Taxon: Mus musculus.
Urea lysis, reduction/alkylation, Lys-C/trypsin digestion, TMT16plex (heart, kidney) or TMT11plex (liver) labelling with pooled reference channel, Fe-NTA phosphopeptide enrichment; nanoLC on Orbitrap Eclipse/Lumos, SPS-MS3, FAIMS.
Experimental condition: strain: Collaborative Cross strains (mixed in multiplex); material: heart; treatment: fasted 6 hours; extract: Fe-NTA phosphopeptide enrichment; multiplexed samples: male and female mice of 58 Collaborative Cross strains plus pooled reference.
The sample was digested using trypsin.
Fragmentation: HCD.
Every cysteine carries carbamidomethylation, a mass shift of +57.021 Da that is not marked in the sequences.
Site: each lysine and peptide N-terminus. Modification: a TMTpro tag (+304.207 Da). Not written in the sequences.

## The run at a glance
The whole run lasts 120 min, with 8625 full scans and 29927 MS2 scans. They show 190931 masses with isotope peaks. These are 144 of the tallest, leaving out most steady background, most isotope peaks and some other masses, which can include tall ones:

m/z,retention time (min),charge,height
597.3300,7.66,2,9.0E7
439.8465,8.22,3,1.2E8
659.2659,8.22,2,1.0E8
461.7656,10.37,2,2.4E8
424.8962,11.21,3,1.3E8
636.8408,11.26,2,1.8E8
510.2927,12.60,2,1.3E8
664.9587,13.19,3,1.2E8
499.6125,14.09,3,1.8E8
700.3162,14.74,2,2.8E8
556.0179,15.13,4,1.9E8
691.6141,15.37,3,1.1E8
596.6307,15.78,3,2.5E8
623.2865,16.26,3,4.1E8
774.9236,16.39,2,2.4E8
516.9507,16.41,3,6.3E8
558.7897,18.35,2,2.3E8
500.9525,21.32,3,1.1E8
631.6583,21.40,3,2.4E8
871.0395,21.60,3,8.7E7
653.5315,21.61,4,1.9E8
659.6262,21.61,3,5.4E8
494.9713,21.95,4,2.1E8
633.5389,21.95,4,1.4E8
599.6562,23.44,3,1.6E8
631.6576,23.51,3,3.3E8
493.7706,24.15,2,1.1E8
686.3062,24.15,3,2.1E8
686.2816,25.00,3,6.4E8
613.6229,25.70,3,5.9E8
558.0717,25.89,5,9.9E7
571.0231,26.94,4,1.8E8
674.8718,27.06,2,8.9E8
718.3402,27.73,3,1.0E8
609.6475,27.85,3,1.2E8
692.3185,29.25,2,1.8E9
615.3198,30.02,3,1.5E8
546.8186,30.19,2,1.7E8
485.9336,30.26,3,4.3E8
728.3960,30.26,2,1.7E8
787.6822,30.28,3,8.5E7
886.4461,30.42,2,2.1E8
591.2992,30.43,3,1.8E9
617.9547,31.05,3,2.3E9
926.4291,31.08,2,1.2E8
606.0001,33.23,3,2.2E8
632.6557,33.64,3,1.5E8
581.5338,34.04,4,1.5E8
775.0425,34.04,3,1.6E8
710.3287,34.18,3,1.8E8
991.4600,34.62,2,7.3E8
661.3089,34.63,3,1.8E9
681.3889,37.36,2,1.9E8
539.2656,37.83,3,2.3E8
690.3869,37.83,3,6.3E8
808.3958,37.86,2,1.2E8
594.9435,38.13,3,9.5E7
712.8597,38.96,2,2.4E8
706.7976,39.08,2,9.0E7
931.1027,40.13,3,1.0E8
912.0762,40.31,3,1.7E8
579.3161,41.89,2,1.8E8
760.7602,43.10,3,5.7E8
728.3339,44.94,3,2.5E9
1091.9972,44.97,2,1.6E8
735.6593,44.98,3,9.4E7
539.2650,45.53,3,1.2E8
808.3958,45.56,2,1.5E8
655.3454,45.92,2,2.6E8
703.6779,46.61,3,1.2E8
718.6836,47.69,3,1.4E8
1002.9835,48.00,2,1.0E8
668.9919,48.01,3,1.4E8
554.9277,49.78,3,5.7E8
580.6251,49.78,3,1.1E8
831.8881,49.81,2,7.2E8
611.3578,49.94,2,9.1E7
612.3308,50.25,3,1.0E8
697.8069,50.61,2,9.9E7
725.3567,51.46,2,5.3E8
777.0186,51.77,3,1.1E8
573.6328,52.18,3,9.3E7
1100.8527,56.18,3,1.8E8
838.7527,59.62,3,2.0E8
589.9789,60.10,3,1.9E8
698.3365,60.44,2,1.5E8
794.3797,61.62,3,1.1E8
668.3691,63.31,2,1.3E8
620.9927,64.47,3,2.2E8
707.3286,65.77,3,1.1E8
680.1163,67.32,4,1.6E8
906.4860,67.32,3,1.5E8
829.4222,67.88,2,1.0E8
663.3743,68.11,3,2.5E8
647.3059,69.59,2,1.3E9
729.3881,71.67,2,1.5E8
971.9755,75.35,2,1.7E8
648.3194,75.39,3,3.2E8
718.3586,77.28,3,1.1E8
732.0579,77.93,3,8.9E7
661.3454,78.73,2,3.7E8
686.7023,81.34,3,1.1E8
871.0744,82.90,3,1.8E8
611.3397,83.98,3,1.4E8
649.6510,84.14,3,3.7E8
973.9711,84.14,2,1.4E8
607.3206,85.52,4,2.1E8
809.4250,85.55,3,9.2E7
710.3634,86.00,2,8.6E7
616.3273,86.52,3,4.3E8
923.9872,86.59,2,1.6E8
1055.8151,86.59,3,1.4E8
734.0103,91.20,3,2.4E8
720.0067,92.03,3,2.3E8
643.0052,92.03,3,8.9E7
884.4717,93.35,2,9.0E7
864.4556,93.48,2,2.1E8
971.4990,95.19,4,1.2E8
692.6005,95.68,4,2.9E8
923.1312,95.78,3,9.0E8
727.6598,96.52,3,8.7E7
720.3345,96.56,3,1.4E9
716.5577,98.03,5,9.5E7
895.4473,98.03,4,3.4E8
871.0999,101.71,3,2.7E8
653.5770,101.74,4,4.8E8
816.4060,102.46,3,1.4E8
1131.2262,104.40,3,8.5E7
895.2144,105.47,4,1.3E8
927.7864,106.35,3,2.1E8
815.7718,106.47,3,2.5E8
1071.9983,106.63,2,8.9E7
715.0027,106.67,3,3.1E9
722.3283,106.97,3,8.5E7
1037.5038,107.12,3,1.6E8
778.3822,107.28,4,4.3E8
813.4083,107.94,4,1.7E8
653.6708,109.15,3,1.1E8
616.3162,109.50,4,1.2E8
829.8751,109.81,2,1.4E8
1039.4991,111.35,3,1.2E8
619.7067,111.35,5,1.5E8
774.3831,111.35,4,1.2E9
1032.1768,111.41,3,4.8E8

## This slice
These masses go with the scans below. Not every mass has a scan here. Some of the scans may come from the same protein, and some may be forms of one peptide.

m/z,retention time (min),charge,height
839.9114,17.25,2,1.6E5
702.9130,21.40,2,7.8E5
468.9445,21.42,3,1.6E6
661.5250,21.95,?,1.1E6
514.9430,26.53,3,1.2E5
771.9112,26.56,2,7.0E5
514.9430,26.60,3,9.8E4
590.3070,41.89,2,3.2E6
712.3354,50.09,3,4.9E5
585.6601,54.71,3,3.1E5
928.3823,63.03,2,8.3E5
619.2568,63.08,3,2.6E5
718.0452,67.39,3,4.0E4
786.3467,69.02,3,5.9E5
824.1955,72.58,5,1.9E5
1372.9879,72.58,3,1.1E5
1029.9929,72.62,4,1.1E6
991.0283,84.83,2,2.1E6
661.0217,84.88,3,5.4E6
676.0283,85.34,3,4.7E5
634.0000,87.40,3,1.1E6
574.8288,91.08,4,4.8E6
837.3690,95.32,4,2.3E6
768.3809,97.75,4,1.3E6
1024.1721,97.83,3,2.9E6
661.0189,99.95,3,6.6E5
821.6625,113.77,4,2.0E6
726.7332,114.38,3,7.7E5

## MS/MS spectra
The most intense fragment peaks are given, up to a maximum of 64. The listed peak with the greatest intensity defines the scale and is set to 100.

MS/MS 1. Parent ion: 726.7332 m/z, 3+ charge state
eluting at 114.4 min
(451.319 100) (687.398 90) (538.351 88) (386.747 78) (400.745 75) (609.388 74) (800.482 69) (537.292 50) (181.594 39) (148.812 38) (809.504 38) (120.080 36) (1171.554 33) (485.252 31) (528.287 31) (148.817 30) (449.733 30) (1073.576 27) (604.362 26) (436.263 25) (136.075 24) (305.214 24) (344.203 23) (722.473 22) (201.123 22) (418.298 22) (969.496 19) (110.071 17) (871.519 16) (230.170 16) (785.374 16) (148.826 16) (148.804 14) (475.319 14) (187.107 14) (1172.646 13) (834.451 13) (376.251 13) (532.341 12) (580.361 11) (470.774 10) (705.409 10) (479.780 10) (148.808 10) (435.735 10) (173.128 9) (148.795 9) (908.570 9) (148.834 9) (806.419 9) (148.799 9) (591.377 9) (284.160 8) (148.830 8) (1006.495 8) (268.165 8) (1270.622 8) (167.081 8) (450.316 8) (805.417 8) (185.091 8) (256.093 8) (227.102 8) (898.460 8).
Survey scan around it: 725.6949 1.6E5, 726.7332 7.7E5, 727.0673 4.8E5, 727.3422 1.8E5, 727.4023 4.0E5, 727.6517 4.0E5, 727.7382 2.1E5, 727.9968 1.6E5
Best match: GLET[Phospho]IASDVVSLASK, 98%
From: Dihydrolipoyllysine-residue acetyltransferase component of pyruvate dehydrogenase complex, mitochondrial (Dlat, Q8BMF4)
Labelled peaks: 173.128 is int(SL-CO), 187.107 is int(VS), 201.123 is int(SL), 305.214 is whole tag, 451.319 is y1, 475.319 is b2, 538.351 is y2, 591.377 is y3-H2O, 604.362 is b3, 609.388 is y3, 687.398 is b4-H3PO4, 722.473 is y4, 785.374 is b4, 800.482 is b5-H3PO4, 809.504 is y5, 871.519 is b6-H3PO4, 898.460 is b5, 908.570 is y6, 969.496 is b6, 1073.576 is b8-H3PO4, 1171.554 is b8, 1172.646 is b9-H3PO4, 1270.622 is b9

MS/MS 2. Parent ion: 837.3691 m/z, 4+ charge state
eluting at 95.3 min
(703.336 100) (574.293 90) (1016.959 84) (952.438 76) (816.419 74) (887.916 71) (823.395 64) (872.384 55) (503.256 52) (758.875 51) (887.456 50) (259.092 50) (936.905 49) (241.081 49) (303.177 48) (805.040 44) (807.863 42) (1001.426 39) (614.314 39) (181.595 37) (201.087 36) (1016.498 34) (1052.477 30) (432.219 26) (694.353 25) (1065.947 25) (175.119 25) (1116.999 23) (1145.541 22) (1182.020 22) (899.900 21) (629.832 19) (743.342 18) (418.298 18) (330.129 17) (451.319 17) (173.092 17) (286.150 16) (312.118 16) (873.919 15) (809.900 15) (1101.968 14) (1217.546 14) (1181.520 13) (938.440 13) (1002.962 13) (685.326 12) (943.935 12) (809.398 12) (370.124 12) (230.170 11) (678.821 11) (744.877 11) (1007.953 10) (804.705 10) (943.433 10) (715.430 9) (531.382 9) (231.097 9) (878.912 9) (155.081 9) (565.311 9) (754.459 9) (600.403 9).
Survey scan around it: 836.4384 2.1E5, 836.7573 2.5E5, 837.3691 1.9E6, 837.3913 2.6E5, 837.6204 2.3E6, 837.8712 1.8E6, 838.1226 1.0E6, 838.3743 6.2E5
Best match: ILS[Phospho]DREEEEEEEEEAEEALEAAEQR, 99%
From: 1-phosphatidylinositol 4,5-bisphosphate phosphodiesterase delta-3 (Plcd3, Q8K2J0)
Labelled peaks: 173.092 is int(EA-CO), 175.119 is y1, 201.087 is int(EA), 231.097 is int(EE-CO), 241.081 is int(EE-H2O), 259.092 is int(EE), 286.150 is y2-NH3, 303.177 is y2, 312.118 is int(EEA-H2O), 330.129 is int(EEA), 418.298 is b1, 432.219 is y3, 503.256 is y4, 531.382 is b2, 565.311 is b7-H3PO4(2+), 574.293 is y5, 600.403 is b3-H3PO4, 629.832 is b8-H3PO4(2+), 678.821 is b8(2+), 685.326 is y6-H2O, 694.353 is b9-H3PO4(2+), 703.336 is y6, 715.430 is b4-H3PO4, 743.342 is b9(2+), 758.875 is b10-H3PO4(2+), 807.863 is b10(2+), 816.419 is y7, 823.395 is b11-H3PO4(2+), 872.384 is b11(2+), 887.456 is y8, 887.916 is b12-H3PO4(2+), 936.905 is b12(2+), 952.438 is b13-H3PO4(2+), 1001.426 is b13(2+), 1016.498 is y9, 1016.959 is b14-H3PO4(2+), 1052.477 is b15-H3PO4(2+), 1065.947 is b14(2+), 1116.999 is b16-H3PO4(2+), 1145.541 is y10, 1181.520 is b17-H3PO4(2+), 1182.020 is b17-H3PO4(2+)+i

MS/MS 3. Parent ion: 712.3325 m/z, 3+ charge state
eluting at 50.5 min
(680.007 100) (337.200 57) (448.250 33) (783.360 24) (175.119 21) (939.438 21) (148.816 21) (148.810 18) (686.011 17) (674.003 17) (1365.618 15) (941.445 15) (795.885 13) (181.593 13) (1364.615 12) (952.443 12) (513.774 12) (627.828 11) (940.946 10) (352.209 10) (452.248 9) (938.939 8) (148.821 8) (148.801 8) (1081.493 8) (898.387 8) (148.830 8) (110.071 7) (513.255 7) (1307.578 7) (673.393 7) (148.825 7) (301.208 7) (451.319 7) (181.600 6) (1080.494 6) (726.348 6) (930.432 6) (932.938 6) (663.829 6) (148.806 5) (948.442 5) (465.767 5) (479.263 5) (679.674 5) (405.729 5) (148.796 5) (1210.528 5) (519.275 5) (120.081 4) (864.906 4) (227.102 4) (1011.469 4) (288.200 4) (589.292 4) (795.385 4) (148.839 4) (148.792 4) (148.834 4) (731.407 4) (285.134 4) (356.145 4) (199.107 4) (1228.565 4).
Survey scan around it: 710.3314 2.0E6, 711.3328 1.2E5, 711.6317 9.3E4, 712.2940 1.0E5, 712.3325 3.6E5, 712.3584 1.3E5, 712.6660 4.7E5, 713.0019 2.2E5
Best match: RPDHFS[Phospho]IDGYDSSVR, 99%
From: Potassium voltage-gated channel subfamily KQT member 1 (Kcnq1, P97414)
Labelled peaks: 110.071 is imm H, 120.081 is imm F, 175.119 is y1, 337.200 is b3(2+), 405.729 is b4(2+), 448.250 is y4, 479.263 is b5(2+), 513.774 is b6-H3PO4(2+), 627.828 is b8-H3PO4(2+), 673.393 is b3, 679.674 is precursor-H3PO4(3+), 783.360 is y7, 795.385 is b11-H3PO4(2+), 898.387 is y8, 1011.469 is y9, 1080.494 is y10-H3PO4, 1081.493 is y10-H3PO4+i, 1364.615 is y12-H3PO4, 1365.618 is y12-H3PO4+i

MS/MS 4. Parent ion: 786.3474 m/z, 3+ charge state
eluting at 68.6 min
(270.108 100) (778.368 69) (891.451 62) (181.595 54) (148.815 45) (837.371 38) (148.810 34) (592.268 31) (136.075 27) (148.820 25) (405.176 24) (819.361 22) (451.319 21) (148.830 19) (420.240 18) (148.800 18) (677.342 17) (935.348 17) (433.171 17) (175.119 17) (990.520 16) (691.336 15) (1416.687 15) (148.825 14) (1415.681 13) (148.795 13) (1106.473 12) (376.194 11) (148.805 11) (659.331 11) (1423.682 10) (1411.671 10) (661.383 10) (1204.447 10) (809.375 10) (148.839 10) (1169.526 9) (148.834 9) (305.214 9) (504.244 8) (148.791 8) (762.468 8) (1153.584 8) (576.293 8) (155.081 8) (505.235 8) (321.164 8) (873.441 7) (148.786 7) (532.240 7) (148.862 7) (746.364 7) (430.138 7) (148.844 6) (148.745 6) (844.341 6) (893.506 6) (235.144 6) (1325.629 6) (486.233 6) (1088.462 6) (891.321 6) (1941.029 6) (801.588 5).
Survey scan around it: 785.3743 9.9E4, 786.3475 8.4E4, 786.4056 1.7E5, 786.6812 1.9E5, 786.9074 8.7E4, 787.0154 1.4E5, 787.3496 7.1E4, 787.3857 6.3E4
Best match: DSS[Phospho]TCPGDYVLSVSENSR, 50%; alternatively DS[Phospho]STCPGDYVLSVSENSR, 35%; alternatively DSST[Phospho]CPGDYVLSVSENSR, 15%
The fragments leave the site open.
From: Crk-like protein (Crkl, P47941)
Labelled peaks (best match): 136.075 is imm Y, 175.119 is y1, 270.108 is int(PGD), 305.214 is whole tag, 376.194 is y3, 420.240 is b1, 430.138 is int(CPGD), 433.171 is int(PGDY), 505.235 is y4, 532.240 is int(PGDYV), 576.293 is b3-H3PO4, 592.268 is y5, 677.342 is b4-H3PO4, 691.336 is y6, 778.368 is y7, 837.371 is b5-H3PO4, 873.441 is y8-H2O, 891.451 is y8, 935.348 is b5, 990.520 is y9, 1106.473 is b8-H3PO4, 1153.584 is y10, 1204.447 is b8, 1325.629 is y12

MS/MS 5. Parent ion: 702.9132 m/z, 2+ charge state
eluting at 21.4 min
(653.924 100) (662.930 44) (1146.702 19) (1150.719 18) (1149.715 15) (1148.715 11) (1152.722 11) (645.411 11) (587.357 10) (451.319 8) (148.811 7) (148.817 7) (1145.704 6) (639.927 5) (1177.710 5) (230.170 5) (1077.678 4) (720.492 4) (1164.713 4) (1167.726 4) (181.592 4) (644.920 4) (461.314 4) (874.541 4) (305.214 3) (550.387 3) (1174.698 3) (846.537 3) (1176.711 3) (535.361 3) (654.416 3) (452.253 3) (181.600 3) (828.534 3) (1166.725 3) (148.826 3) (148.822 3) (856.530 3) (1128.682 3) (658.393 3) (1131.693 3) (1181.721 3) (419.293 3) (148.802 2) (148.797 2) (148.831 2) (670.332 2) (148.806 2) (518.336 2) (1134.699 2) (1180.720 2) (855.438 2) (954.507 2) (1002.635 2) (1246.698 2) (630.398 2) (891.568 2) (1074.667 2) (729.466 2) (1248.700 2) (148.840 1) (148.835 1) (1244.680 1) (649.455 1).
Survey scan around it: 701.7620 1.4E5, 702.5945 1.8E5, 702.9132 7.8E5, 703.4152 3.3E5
Best match: RGS[Phospho]AVVK, 99%
From: Potassium voltage-gated channel subfamily KQT member 1 (Kcnq1, P97414)
Labelled peaks: 305.214 is whole tag, 451.319 is y1, 461.314 is b1, 518.336 is b2, 550.387 is y2, 587.357 is b3-H3PO4, 649.455 is y3, 653.924 is precursor-H3PO4(2+), 658.393 is b4-H3PO4, 720.492 is y4, 846.537 is y6-H3PO4, 855.438 is b5, 856.530 is b6-H3PO4, 954.507 is b6

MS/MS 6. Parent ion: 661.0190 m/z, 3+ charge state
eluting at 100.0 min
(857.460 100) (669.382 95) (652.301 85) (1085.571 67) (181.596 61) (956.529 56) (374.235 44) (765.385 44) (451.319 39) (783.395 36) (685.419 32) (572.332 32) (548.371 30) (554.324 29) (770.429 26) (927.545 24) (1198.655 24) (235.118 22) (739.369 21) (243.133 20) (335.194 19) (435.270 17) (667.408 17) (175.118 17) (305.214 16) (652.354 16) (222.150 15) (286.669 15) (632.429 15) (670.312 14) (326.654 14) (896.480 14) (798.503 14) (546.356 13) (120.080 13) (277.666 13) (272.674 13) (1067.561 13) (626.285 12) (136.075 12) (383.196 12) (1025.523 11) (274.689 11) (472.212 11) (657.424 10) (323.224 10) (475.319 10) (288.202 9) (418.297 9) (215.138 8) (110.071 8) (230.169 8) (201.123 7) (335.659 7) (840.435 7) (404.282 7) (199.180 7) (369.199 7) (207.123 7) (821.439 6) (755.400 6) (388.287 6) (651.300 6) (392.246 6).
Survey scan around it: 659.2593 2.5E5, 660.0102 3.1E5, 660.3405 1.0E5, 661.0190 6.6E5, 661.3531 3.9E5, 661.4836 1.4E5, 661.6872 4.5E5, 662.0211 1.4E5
Best match: S[Phospho]PTLLEVSTPHFLR, 99%
From: Potassium voltage-gated channel subfamily KQT member 1 (Kcnq1, P97414)
Labelled peaks: 110.071 is imm H, 120.080 is imm F, 175.118 is y1, 207.123 is int(PH-CO), 215.138 is int(TL), 235.118 is int(PH), 243.133 is int(LE), 286.669 is y4(2+), 288.202 is y2, 305.214 is whole tag, 335.194 is y5(2+), 435.270 is y3, 472.212 is b1, 572.332 is y4, 652.301 is b3-H2O, 652.354 is y5-NH3, 669.382 is y5, 670.312 is b3, 685.419 is b4-H3PO4, 755.400 is a4, 765.385 is b4-H2O, 770.429 is y6, 783.395 is b4, 798.503 is b5-H3PO4, 840.435 is y7-NH3, 857.460 is y7, 896.480 is b5, 927.545 is b6-H3PO4, 956.529 is y8, 1025.523 is b6, 1067.561 is y9-H2O, 1085.571 is y9, 1198.655 is y10

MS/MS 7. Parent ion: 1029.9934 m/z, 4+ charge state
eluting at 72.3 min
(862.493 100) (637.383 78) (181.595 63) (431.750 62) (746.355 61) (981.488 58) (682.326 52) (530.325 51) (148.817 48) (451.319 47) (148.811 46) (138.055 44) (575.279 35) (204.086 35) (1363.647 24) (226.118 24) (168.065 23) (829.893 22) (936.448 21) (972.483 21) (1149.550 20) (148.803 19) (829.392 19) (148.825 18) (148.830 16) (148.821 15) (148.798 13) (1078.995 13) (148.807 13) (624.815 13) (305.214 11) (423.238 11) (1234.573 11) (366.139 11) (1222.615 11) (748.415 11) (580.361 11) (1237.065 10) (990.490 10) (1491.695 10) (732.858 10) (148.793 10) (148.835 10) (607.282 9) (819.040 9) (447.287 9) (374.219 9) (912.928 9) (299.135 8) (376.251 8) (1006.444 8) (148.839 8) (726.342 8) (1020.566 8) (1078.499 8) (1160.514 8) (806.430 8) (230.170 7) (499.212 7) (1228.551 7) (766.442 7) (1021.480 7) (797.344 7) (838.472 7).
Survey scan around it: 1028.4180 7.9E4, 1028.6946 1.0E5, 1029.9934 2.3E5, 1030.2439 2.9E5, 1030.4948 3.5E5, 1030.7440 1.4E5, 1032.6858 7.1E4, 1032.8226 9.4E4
Best match: REESPMDVDQPS[Phospho]PSAQDTQSIVISDGTPQGEK, 85%
From: E3 ubiquitin-protein ligase HUWE1 (Huwe1, Q7TMY8)
Labelled peaks: 226.118 is int(QP), 305.214 is whole tag, 374.219 is y4-H2O(2+), 423.238 is y5-NH3(2+), 431.750 is y5(2+), 451.319 is y1, 499.212 is int(PSAQD), 575.279 is b7(2+), 580.361 is y2, 624.815 is b8(2+), 637.383 is y3, 682.326 is b9(2+), 746.355 is b10(2+), 748.415 is y4-NH3, 806.430 is b4, 829.392 is b12-H3PO4(2+), 829.893 is b12-H3PO4(2+)+i, 862.493 is y5, 1020.566 is y7, 1078.499 is b17-H3PO4(2+), 1078.995 is b17-H3PO4(2+)+i, 1149.550 is b7, 1222.615 is y9, 1363.647 is b9, 1491.695 is b10

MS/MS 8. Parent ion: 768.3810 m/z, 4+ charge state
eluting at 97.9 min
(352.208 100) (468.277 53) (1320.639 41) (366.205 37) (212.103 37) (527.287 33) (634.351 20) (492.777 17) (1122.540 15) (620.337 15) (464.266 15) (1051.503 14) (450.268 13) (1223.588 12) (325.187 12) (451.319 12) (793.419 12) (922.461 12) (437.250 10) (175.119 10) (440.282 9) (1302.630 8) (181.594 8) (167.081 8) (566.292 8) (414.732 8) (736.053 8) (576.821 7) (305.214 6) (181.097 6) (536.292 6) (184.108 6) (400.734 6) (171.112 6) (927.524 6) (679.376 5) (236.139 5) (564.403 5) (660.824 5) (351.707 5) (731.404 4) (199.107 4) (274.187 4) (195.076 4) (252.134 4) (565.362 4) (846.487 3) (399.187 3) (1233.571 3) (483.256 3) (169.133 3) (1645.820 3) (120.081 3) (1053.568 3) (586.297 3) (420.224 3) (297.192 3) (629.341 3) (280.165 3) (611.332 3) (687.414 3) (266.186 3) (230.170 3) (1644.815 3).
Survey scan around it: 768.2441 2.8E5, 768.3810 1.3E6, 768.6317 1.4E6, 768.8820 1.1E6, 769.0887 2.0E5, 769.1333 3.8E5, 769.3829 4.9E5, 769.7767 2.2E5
Best match: YPS[Phospho]PPVGSVSAPNLPTAEENLEYVR, 99%
From: Crk-like protein (Crkl, P47941)
Labelled peaks: 175.119 is y1, 274.187 is y2, 305.214 is whole tag, 325.187 is int(PNL), 399.187 is int(PTAE), 420.224 is y3-NH3, 437.250 is y3, 440.282 is a1, 468.277 is b1, 566.292 is y4, 634.351 is b3-H3PO4, 660.824 is y11(2+), 679.376 is y5, 731.404 is b4-H3PO4, 793.419 is y6, 922.461 is y7, 927.524 is b6-H3PO4, 1051.503 is y8, 1122.540 is y9, 1223.588 is y10, 1302.630 is y11-H2O, 1320.639 is y11, 1644.815 is y14, 1645.820 is y14+i

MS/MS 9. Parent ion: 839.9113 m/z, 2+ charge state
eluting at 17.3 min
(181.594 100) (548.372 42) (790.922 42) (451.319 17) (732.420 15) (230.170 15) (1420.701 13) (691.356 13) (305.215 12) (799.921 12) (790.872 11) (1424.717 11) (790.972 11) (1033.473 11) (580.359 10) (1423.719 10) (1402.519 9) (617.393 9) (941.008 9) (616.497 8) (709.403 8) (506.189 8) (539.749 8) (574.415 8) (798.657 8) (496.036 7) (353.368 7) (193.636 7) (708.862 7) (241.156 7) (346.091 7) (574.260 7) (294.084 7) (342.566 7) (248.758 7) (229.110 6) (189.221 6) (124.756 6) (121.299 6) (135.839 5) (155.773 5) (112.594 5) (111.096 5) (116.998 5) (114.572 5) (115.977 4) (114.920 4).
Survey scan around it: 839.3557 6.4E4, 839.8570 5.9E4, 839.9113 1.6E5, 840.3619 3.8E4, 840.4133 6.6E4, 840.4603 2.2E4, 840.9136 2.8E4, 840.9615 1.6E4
Best match: no confident match

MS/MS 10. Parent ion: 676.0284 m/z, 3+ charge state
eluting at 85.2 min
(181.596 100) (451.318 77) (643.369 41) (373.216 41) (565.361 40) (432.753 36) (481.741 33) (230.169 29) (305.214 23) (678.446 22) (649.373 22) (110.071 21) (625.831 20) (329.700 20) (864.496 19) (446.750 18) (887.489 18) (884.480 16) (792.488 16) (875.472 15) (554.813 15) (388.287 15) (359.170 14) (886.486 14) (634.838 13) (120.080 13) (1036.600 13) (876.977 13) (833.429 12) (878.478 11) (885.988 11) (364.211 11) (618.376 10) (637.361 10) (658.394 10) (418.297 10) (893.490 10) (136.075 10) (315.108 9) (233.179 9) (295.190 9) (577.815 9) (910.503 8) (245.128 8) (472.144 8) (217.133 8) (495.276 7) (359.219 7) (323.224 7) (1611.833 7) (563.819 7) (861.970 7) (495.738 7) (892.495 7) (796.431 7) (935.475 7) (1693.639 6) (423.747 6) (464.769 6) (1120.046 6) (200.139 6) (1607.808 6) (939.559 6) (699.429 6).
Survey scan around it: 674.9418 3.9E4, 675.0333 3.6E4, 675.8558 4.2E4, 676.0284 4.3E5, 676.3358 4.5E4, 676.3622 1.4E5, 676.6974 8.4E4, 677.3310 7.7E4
Best match: RQS[Phospho]SFPFNLNK, 90%; alternatively RQSS[Phospho]FPFNLNK, 5%
The fragments leave the site open.
From: Serine/threonine-protein phosphatase 2A 56 kDa regulatory subunit (Ppp2r5d, Q7TNL5)
Labelled peaks (best match): 120.080 is imm F, 295.190 is b2(2+), 305.214 is whole tag, 329.700 is b3-H3PO4(2+), 359.170 is int(PFN), 373.216 is b4-H3PO4(2+), 446.750 is b5-H3PO4(2+), 451.318 is y1, 495.276 is b6-H3PO4(2+), 495.738 is b5(2+), 565.361 is y2, 625.831 is b8-H3PO4(2+), 643.369 is precursor-H3PO4(3+), 658.394 is b3-H3PO4, 678.446 is y3, 792.488 is y4, 892.495 is b5-H3PO4, 939.559 is y5, 1036.600 is y6

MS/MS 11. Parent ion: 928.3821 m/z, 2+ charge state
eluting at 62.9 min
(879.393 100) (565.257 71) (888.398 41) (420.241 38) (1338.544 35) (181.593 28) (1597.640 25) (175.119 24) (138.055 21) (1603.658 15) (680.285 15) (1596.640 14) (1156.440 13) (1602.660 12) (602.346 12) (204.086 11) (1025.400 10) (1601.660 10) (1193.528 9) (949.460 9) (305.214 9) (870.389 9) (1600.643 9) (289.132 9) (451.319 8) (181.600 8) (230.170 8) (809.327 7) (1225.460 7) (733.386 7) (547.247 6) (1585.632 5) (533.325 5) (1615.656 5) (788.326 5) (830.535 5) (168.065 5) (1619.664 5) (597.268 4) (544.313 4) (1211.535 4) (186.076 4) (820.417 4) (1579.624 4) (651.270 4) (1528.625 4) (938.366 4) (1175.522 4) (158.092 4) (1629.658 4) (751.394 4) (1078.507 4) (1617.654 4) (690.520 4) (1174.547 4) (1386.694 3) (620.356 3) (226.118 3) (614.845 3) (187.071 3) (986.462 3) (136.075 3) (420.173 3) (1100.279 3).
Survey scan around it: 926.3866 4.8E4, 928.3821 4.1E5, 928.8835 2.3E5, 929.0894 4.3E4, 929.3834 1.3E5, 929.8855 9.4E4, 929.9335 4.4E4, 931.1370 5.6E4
Best match: DLS[Phospho]MSEEDQMMR, 95%; alternatively DLSMS[Phospho]EEDQMMR, 5%
The fragments leave the site open.
From: E3 ubiquitin-protein ligase HUWE1 (Huwe1, Q7TMY8)
Labelled peaks (best match): 158.092 is y1-NH3, 175.119 is y1, 289.132 is y2-NH3, 305.214 is whole tag, 420.173 is y3-NH3, 420.241 is b1, 533.325 is b2, 547.247 is y4-H2O, 565.257 is y4, 602.346 is b3-H3PO4, 680.285 is y5, 733.386 is b4-H3PO4, 809.327 is y6, 820.417 is b5-H3PO4, 879.393 is precursor-H3PO4(2+), 938.366 is y7, 949.460 is b6-H3PO4, 1025.400 is y8, 1078.507 is b7-H3PO4, 1156.440 is y9, 1193.528 is b8-H3PO4, 1225.460 is y10-H3PO4, 1338.544 is y11-H3PO4

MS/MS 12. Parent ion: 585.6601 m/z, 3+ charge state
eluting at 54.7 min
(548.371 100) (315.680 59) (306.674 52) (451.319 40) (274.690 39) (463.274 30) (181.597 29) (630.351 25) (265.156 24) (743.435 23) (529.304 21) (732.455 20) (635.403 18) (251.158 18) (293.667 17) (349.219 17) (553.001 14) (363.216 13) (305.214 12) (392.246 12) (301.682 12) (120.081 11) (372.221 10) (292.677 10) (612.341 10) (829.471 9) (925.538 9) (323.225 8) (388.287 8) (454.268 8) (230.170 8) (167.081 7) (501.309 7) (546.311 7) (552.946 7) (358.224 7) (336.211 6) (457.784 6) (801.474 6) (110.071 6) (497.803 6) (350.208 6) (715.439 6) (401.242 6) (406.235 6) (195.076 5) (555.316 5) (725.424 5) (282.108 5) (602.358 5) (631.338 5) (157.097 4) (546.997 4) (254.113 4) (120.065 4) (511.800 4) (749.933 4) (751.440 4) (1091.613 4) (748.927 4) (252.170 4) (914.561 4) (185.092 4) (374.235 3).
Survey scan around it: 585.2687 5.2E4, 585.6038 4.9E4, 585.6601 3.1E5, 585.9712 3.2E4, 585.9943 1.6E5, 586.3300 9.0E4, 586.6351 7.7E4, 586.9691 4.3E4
Best match: SHTLLS[Phospho]PSPK, 99%
From: Potassium voltage-gated channel subfamily KQT member 1 (Kcnq1, P97414)
Labelled peaks: 110.071 is imm H, 157.097 is int(PS-CO), 167.081 is int(PS-H2O), 185.092 is int(PS), 265.156 is b2(2+), 274.690 is y2(2+), 305.214 is whole tag, 306.674 is b3-H2O(2+), 315.680 is b3(2+), 363.216 is b4-H2O(2+), 372.221 is b4(2+), 392.246 is b1, 401.242 is y5-H3PO4(2+), 451.319 is y1, 457.784 is y6-H3PO4(2+), 463.274 is b6-H3PO4(2+), 501.309 is a2, 511.800 is b7-H3PO4(2+), 529.304 is b2, 548.371 is y2, 553.001 is precursor-H3PO4(3+), 555.316 is b8-H3PO4(2+), 602.358 is a3, 612.341 is b3-H2O, 630.351 is b3, 635.403 is y3, 715.439 is a4, 725.424 is b4-H2O, 732.455 is y4, 743.435 is b4, 801.474 is y5-H3PO4, 914.561 is y6-H3PO4, 925.538 is b6-H3PO4

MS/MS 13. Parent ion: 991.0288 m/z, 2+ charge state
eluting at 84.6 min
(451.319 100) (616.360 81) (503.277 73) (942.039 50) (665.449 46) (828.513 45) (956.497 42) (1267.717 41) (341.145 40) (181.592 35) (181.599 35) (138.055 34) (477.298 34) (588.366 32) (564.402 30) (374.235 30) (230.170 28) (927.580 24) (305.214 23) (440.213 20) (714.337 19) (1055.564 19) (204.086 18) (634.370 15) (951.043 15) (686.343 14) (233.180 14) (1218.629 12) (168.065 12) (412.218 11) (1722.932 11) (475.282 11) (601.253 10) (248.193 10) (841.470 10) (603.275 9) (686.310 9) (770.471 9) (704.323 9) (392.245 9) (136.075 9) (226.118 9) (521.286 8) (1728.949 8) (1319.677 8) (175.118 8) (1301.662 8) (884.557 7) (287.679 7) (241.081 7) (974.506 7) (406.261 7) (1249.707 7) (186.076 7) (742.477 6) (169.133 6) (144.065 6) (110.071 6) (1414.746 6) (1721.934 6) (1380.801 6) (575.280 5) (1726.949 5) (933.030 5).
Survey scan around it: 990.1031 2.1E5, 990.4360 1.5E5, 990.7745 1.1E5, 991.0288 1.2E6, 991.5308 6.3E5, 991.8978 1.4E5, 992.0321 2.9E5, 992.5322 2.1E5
Best match: S[Phospho]ELPQDVYTIK, 99%
From: Serine/threonine-protein phosphatase 2A 56 kDa regulatory subunit (Ppp2r5d, Q7TNL5)
Labelled peaks: 136.075 is imm Y, 226.118 is int(PQ), 305.214 is whole tag, 341.145 is int(PQD), 440.213 is int(PQDV), 451.319 is y1, 503.277 is b2-H3PO4, 564.402 is y2, 601.253 is b2, 603.275 is int(PQDVY), 616.360 is b3-H3PO4, 665.449 is y3, 686.343 is a3, 704.323 is int(PQDVYT), 714.337 is b3, 828.513 is y4, 841.470 is b5-H3PO4, 927.580 is y5, 942.039 is precursor-H3PO4(2+), 956.497 is b6-H3PO4, 1055.564 is b7-H3PO4, 1218.629 is b8-H3PO4, 1249.707 is y8-H2O, 1267.717 is y8, 1319.677 is b9-H3PO4, 1380.801 is y9

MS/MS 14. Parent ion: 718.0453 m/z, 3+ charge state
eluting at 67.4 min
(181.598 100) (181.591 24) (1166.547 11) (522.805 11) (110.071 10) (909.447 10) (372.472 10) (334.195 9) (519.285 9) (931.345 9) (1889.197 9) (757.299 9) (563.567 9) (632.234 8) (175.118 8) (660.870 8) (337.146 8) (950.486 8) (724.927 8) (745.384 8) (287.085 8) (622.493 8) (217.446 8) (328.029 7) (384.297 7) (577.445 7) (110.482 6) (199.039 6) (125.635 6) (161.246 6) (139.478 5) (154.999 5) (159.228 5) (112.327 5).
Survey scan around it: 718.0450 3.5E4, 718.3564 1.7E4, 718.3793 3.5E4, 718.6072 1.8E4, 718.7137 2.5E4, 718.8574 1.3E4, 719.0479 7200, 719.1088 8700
Best match: unidentified

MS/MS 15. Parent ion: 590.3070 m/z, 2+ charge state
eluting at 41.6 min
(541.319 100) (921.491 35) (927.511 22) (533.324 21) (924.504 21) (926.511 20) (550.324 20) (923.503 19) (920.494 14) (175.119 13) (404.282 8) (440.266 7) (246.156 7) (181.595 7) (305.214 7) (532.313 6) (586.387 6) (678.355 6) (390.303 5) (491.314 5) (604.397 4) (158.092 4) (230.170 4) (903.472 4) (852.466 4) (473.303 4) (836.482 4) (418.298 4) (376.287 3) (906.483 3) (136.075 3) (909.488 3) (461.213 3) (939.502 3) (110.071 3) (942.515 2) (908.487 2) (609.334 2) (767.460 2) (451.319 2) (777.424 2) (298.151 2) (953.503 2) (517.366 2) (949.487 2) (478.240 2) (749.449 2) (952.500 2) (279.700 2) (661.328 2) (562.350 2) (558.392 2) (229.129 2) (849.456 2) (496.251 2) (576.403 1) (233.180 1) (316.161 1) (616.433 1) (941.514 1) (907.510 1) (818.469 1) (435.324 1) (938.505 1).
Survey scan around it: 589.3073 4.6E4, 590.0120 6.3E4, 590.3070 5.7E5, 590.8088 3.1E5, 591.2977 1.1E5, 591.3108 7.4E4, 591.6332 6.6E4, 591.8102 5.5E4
Best match: VS[Phospho]IYSAR, 98%
From: Potassium voltage-gated channel subfamily KQT member 1 (Kcnq1, P97414)
Labelled peaks: 136.075 is imm Y, 158.092 is y1-NH3, 175.119 is y1, 229.129 is y2-NH3, 246.156 is y2, 305.214 is whole tag, 316.161 is y3-NH3, 376.287 is a1, 404.282 is b1, 473.303 is b2-H3PO4, 478.240 is y4-H2O, 496.251 is y4, 541.319 is precursor-H3PO4(2+), 586.387 is b3-H3PO4, 609.334 is y5, 678.355 is y6-H3PO4, 749.449 is b4-H3PO4, 836.482 is b5-H3PO4

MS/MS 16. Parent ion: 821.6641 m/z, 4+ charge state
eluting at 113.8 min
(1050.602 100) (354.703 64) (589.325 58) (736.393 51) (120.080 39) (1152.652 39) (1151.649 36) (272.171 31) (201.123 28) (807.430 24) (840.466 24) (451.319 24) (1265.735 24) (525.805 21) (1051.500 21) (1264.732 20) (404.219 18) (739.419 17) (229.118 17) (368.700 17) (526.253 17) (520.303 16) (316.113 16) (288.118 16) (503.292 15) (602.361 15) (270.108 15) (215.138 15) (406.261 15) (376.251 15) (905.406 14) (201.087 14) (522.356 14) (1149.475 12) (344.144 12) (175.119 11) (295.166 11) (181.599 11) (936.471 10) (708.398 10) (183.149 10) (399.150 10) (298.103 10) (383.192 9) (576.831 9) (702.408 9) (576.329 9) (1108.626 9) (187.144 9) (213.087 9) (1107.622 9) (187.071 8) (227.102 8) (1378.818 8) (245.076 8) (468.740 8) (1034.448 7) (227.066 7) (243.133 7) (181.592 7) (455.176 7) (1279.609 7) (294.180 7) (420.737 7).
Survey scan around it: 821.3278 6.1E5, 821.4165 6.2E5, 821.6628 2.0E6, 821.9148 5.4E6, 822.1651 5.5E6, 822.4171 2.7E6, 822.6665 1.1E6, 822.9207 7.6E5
Best match: TNS[Phospho]FAEDLDLEGETLLTPITHVSQLR, 99%
From: Potassium voltage-gated channel subfamily KQT member 1 (Kcnq1, P97414)
Labelled peaks: 120.080 is imm F, 175.119 is y1, 187.071 is int(EG), 187.144 is int(TL-CO), 201.087 is int(AE), 201.123 is int(DL-CO), 215.138 is int(TL), 227.066 is int(ED-H2O), 229.118 is int(DL), 243.133 is int(LE), 245.076 is int(ED), 270.108 is int(GET-H2O), 288.118 is int(GET), 298.103 is int(AED-H2O), 316.113 is int(AED), 344.144 is int(DLD), 406.261 is b1, 420.737 is y7(2+), 503.292 is y4, 520.303 is b2, 525.805 is y9(2+), 576.329 is y10(2+), 576.831 is y10(2+)+i, 589.325 is b3-H3PO4, 602.361 is y5, 736.393 is b4-H3PO4, 739.419 is y6, 807.430 is b5-H3PO4, 840.466 is y7, 905.406 is b5, 936.471 is b6-H3PO4, 1034.448 is b6, 1050.602 is y9, 1051.500 is b7-H3PO4, 1149.475 is b7, 1151.649 is y10, 1152.652 is y10+i, 1264.732 is y11, 1265.735 is y11+i, 1279.609 is b9-H3PO4

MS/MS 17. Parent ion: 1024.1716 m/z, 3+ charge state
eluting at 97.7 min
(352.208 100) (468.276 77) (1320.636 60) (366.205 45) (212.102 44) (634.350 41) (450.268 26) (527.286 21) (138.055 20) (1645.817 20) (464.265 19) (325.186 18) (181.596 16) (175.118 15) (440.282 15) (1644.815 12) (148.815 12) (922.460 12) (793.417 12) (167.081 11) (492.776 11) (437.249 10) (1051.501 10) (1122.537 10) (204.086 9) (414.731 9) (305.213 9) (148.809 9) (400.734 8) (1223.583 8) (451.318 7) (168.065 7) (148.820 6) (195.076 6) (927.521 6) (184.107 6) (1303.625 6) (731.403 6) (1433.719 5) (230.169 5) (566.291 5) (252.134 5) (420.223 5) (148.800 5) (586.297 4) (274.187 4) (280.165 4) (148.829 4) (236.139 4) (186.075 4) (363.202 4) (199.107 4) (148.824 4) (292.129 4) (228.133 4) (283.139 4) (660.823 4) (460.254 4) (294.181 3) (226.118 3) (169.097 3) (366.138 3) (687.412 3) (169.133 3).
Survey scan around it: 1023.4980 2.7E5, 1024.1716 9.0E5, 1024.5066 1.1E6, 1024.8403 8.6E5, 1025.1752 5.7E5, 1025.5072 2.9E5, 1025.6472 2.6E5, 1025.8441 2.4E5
Same neutral mass as scan 8, in a different charge state and at about the same time. Shared peaks include that scan's y6, y7, y8, y9, y10, y11, y11(2+) and y14.
Best match: YPS[Phospho]PPVGSVSAPNLPTAEENLEYVR, 99%
From: Crk-like protein (Crkl, P47941)
Labelled peaks: 175.118 is y1, 274.187 is y2, 283.139 is int(APN), 294.181 is int(PPV), 305.213 is whole tag, 325.186 is int(PNL), 420.223 is y3-NH3, 437.249 is y3, 440.282 is a1, 468.276 is b1, 566.291 is y4, 634.350 is b3-H3PO4, 660.823 is y11(2+), 731.403 is b4-H3PO4, 793.417 is y6, 922.460 is y7, 927.521 is b6-H3PO4, 1051.501 is y8, 1122.537 is y9, 1223.583 is y10, 1320.636 is y11, 1433.719 is y12, 1644.815 is y14, 1645.817 is y14+i

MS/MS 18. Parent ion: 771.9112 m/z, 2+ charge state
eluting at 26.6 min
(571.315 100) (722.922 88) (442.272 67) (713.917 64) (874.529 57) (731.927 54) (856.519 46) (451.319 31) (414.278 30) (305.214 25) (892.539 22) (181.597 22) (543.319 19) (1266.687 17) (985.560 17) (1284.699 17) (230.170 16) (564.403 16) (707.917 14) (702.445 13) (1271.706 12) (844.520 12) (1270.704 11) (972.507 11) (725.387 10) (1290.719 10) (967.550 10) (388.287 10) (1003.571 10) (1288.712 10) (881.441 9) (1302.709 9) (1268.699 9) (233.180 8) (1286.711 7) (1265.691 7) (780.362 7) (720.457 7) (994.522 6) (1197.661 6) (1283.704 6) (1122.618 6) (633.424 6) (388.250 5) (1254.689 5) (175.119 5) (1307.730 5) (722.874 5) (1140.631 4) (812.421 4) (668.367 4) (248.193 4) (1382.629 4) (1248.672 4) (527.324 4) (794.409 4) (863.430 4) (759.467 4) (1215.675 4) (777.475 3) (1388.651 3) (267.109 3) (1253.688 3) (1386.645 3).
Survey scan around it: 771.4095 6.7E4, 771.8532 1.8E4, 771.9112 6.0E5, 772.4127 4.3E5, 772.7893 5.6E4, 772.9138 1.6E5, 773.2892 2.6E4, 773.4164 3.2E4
Best match: HEPGSS[Phospho]LK, 98%
From: Isoform 4 of Muscular LMNA-interacting protein (Mlip, Q5FW52-4) (or a close relative)
Labelled peaks: 305.214 is whole tag, 414.278 is a1, 442.272 is b1, 451.319 is y1, 543.319 is a2, 564.403 is y2, 571.315 is b2, 633.424 is y3-H3PO4, 668.367 is b3, 720.457 is y4-H3PO4, 722.922 is precursor-H3PO4(2+), 725.387 is b4, 777.475 is y5-H3PO4, 794.409 is b5-H2O, 812.421 is b5, 874.529 is y6-H3PO4, 881.441 is b6-H3PO4, 972.507 is y6, 994.522 is b7-H3PO4, 1003.571 is y7-H3PO4

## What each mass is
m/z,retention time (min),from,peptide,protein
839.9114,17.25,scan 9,unlabelled,-
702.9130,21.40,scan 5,RGS[Phospho]AVVK,Kcnq1
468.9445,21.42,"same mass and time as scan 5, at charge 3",RGS[Phospho]AVVK,Kcnq1
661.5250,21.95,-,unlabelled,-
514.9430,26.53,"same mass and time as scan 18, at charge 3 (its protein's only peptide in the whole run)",HEPGSS[Phospho]LK,Mlip (or a close relative) (rests on one peptide)
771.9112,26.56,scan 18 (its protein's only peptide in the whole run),HEPGSS[Phospho]LK,Mlip (or a close relative) (rests on one peptide)
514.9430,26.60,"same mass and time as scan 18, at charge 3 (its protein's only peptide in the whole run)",HEPGSS[Phospho]LK,Mlip (or a close relative) (rests on one peptide)
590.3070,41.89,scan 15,VS[Phospho]IYSAR,Kcnq1
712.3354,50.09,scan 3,RPDHFS[Phospho]IDGYDSSVR,Kcnq1
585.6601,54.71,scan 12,SHTLLS[Phospho]PSPK,Kcnq1
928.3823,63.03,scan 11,DLS[Phospho]MSEEDQMMR (site uncertain),Huwe1
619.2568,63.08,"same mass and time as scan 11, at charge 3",DLS[Phospho]MSEEDQMMR (site uncertain),Huwe1
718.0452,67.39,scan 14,unlabelled,-
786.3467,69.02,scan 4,DSS[Phospho]TCPGDYVLSVSENSR (site uncertain),Crkl
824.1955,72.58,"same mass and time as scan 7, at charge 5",REESPMDVDQPS[Phospho]PSAQDTQSIVISDGTPQGEK,Huwe1
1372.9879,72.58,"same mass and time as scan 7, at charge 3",REESPMDVDQPS[Phospho]PSAQDTQSIVISDGTPQGEK,Huwe1
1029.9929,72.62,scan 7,REESPMDVDQPS[Phospho]PSAQDTQSIVISDGTPQGEK,Huwe1
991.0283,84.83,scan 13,S[Phospho]ELPQDVYTIK,Ppp2r5d
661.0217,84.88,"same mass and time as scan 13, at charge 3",S[Phospho]ELPQDVYTIK,Ppp2r5d
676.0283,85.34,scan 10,RQS[Phospho]SFPFNLNK (site uncertain),Ppp2r5d
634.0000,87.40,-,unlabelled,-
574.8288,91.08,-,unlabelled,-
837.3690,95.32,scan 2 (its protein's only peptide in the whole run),ILS[Phospho]DREEEEEEEEEAEEALEAAEQR,Plcd3 (rests on one peptide)
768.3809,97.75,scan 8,YPS[Phospho]PPVGSVSAPNLPTAEENLEYVR,Crkl
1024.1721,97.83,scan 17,YPS[Phospho]PPVGSVSAPNLPTAEENLEYVR,Crkl
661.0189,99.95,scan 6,S[Phospho]PTLLEVSTPHFLR,Kcnq1
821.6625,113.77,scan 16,TNS[Phospho]FAEDLDLEGETLLTPITHVSQLR,Kcnq1
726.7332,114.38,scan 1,GLET[Phospho]IASDVVSLASK,Dlat

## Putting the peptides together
- Scans 3, 5, 6, 12, 15 and 16: 6 peptides of Potassium voltage-gated channel subfamily KQT member 1 (Kcnq1, P97414). These scans cover residues 25-31, 90-96, 401-410, 451-465 and 467-506 of its 668 residues.
- Scans 4, 8 and 17: 2 peptides of Crk-like protein (Crkl, P47941). These scans cover residues 40-57 and 105-129 of its 303 residues.
- Scans 7 and 11: 2 peptides of E3 ubiquitin-protein ligase HUWE1 (Huwe1, Q7TMY8). These scans cover residues 1366-1377 and 3807-3838 of its 4377 residues.
- Scans 10 and 13: 2 peptides of Serine/threonine-protein phosphatase 2A 56 kDa regulatory subunit (Ppp2r5d, Q7TNL5). These scans cover residues 79-89 and 566-576 of its 595 residues.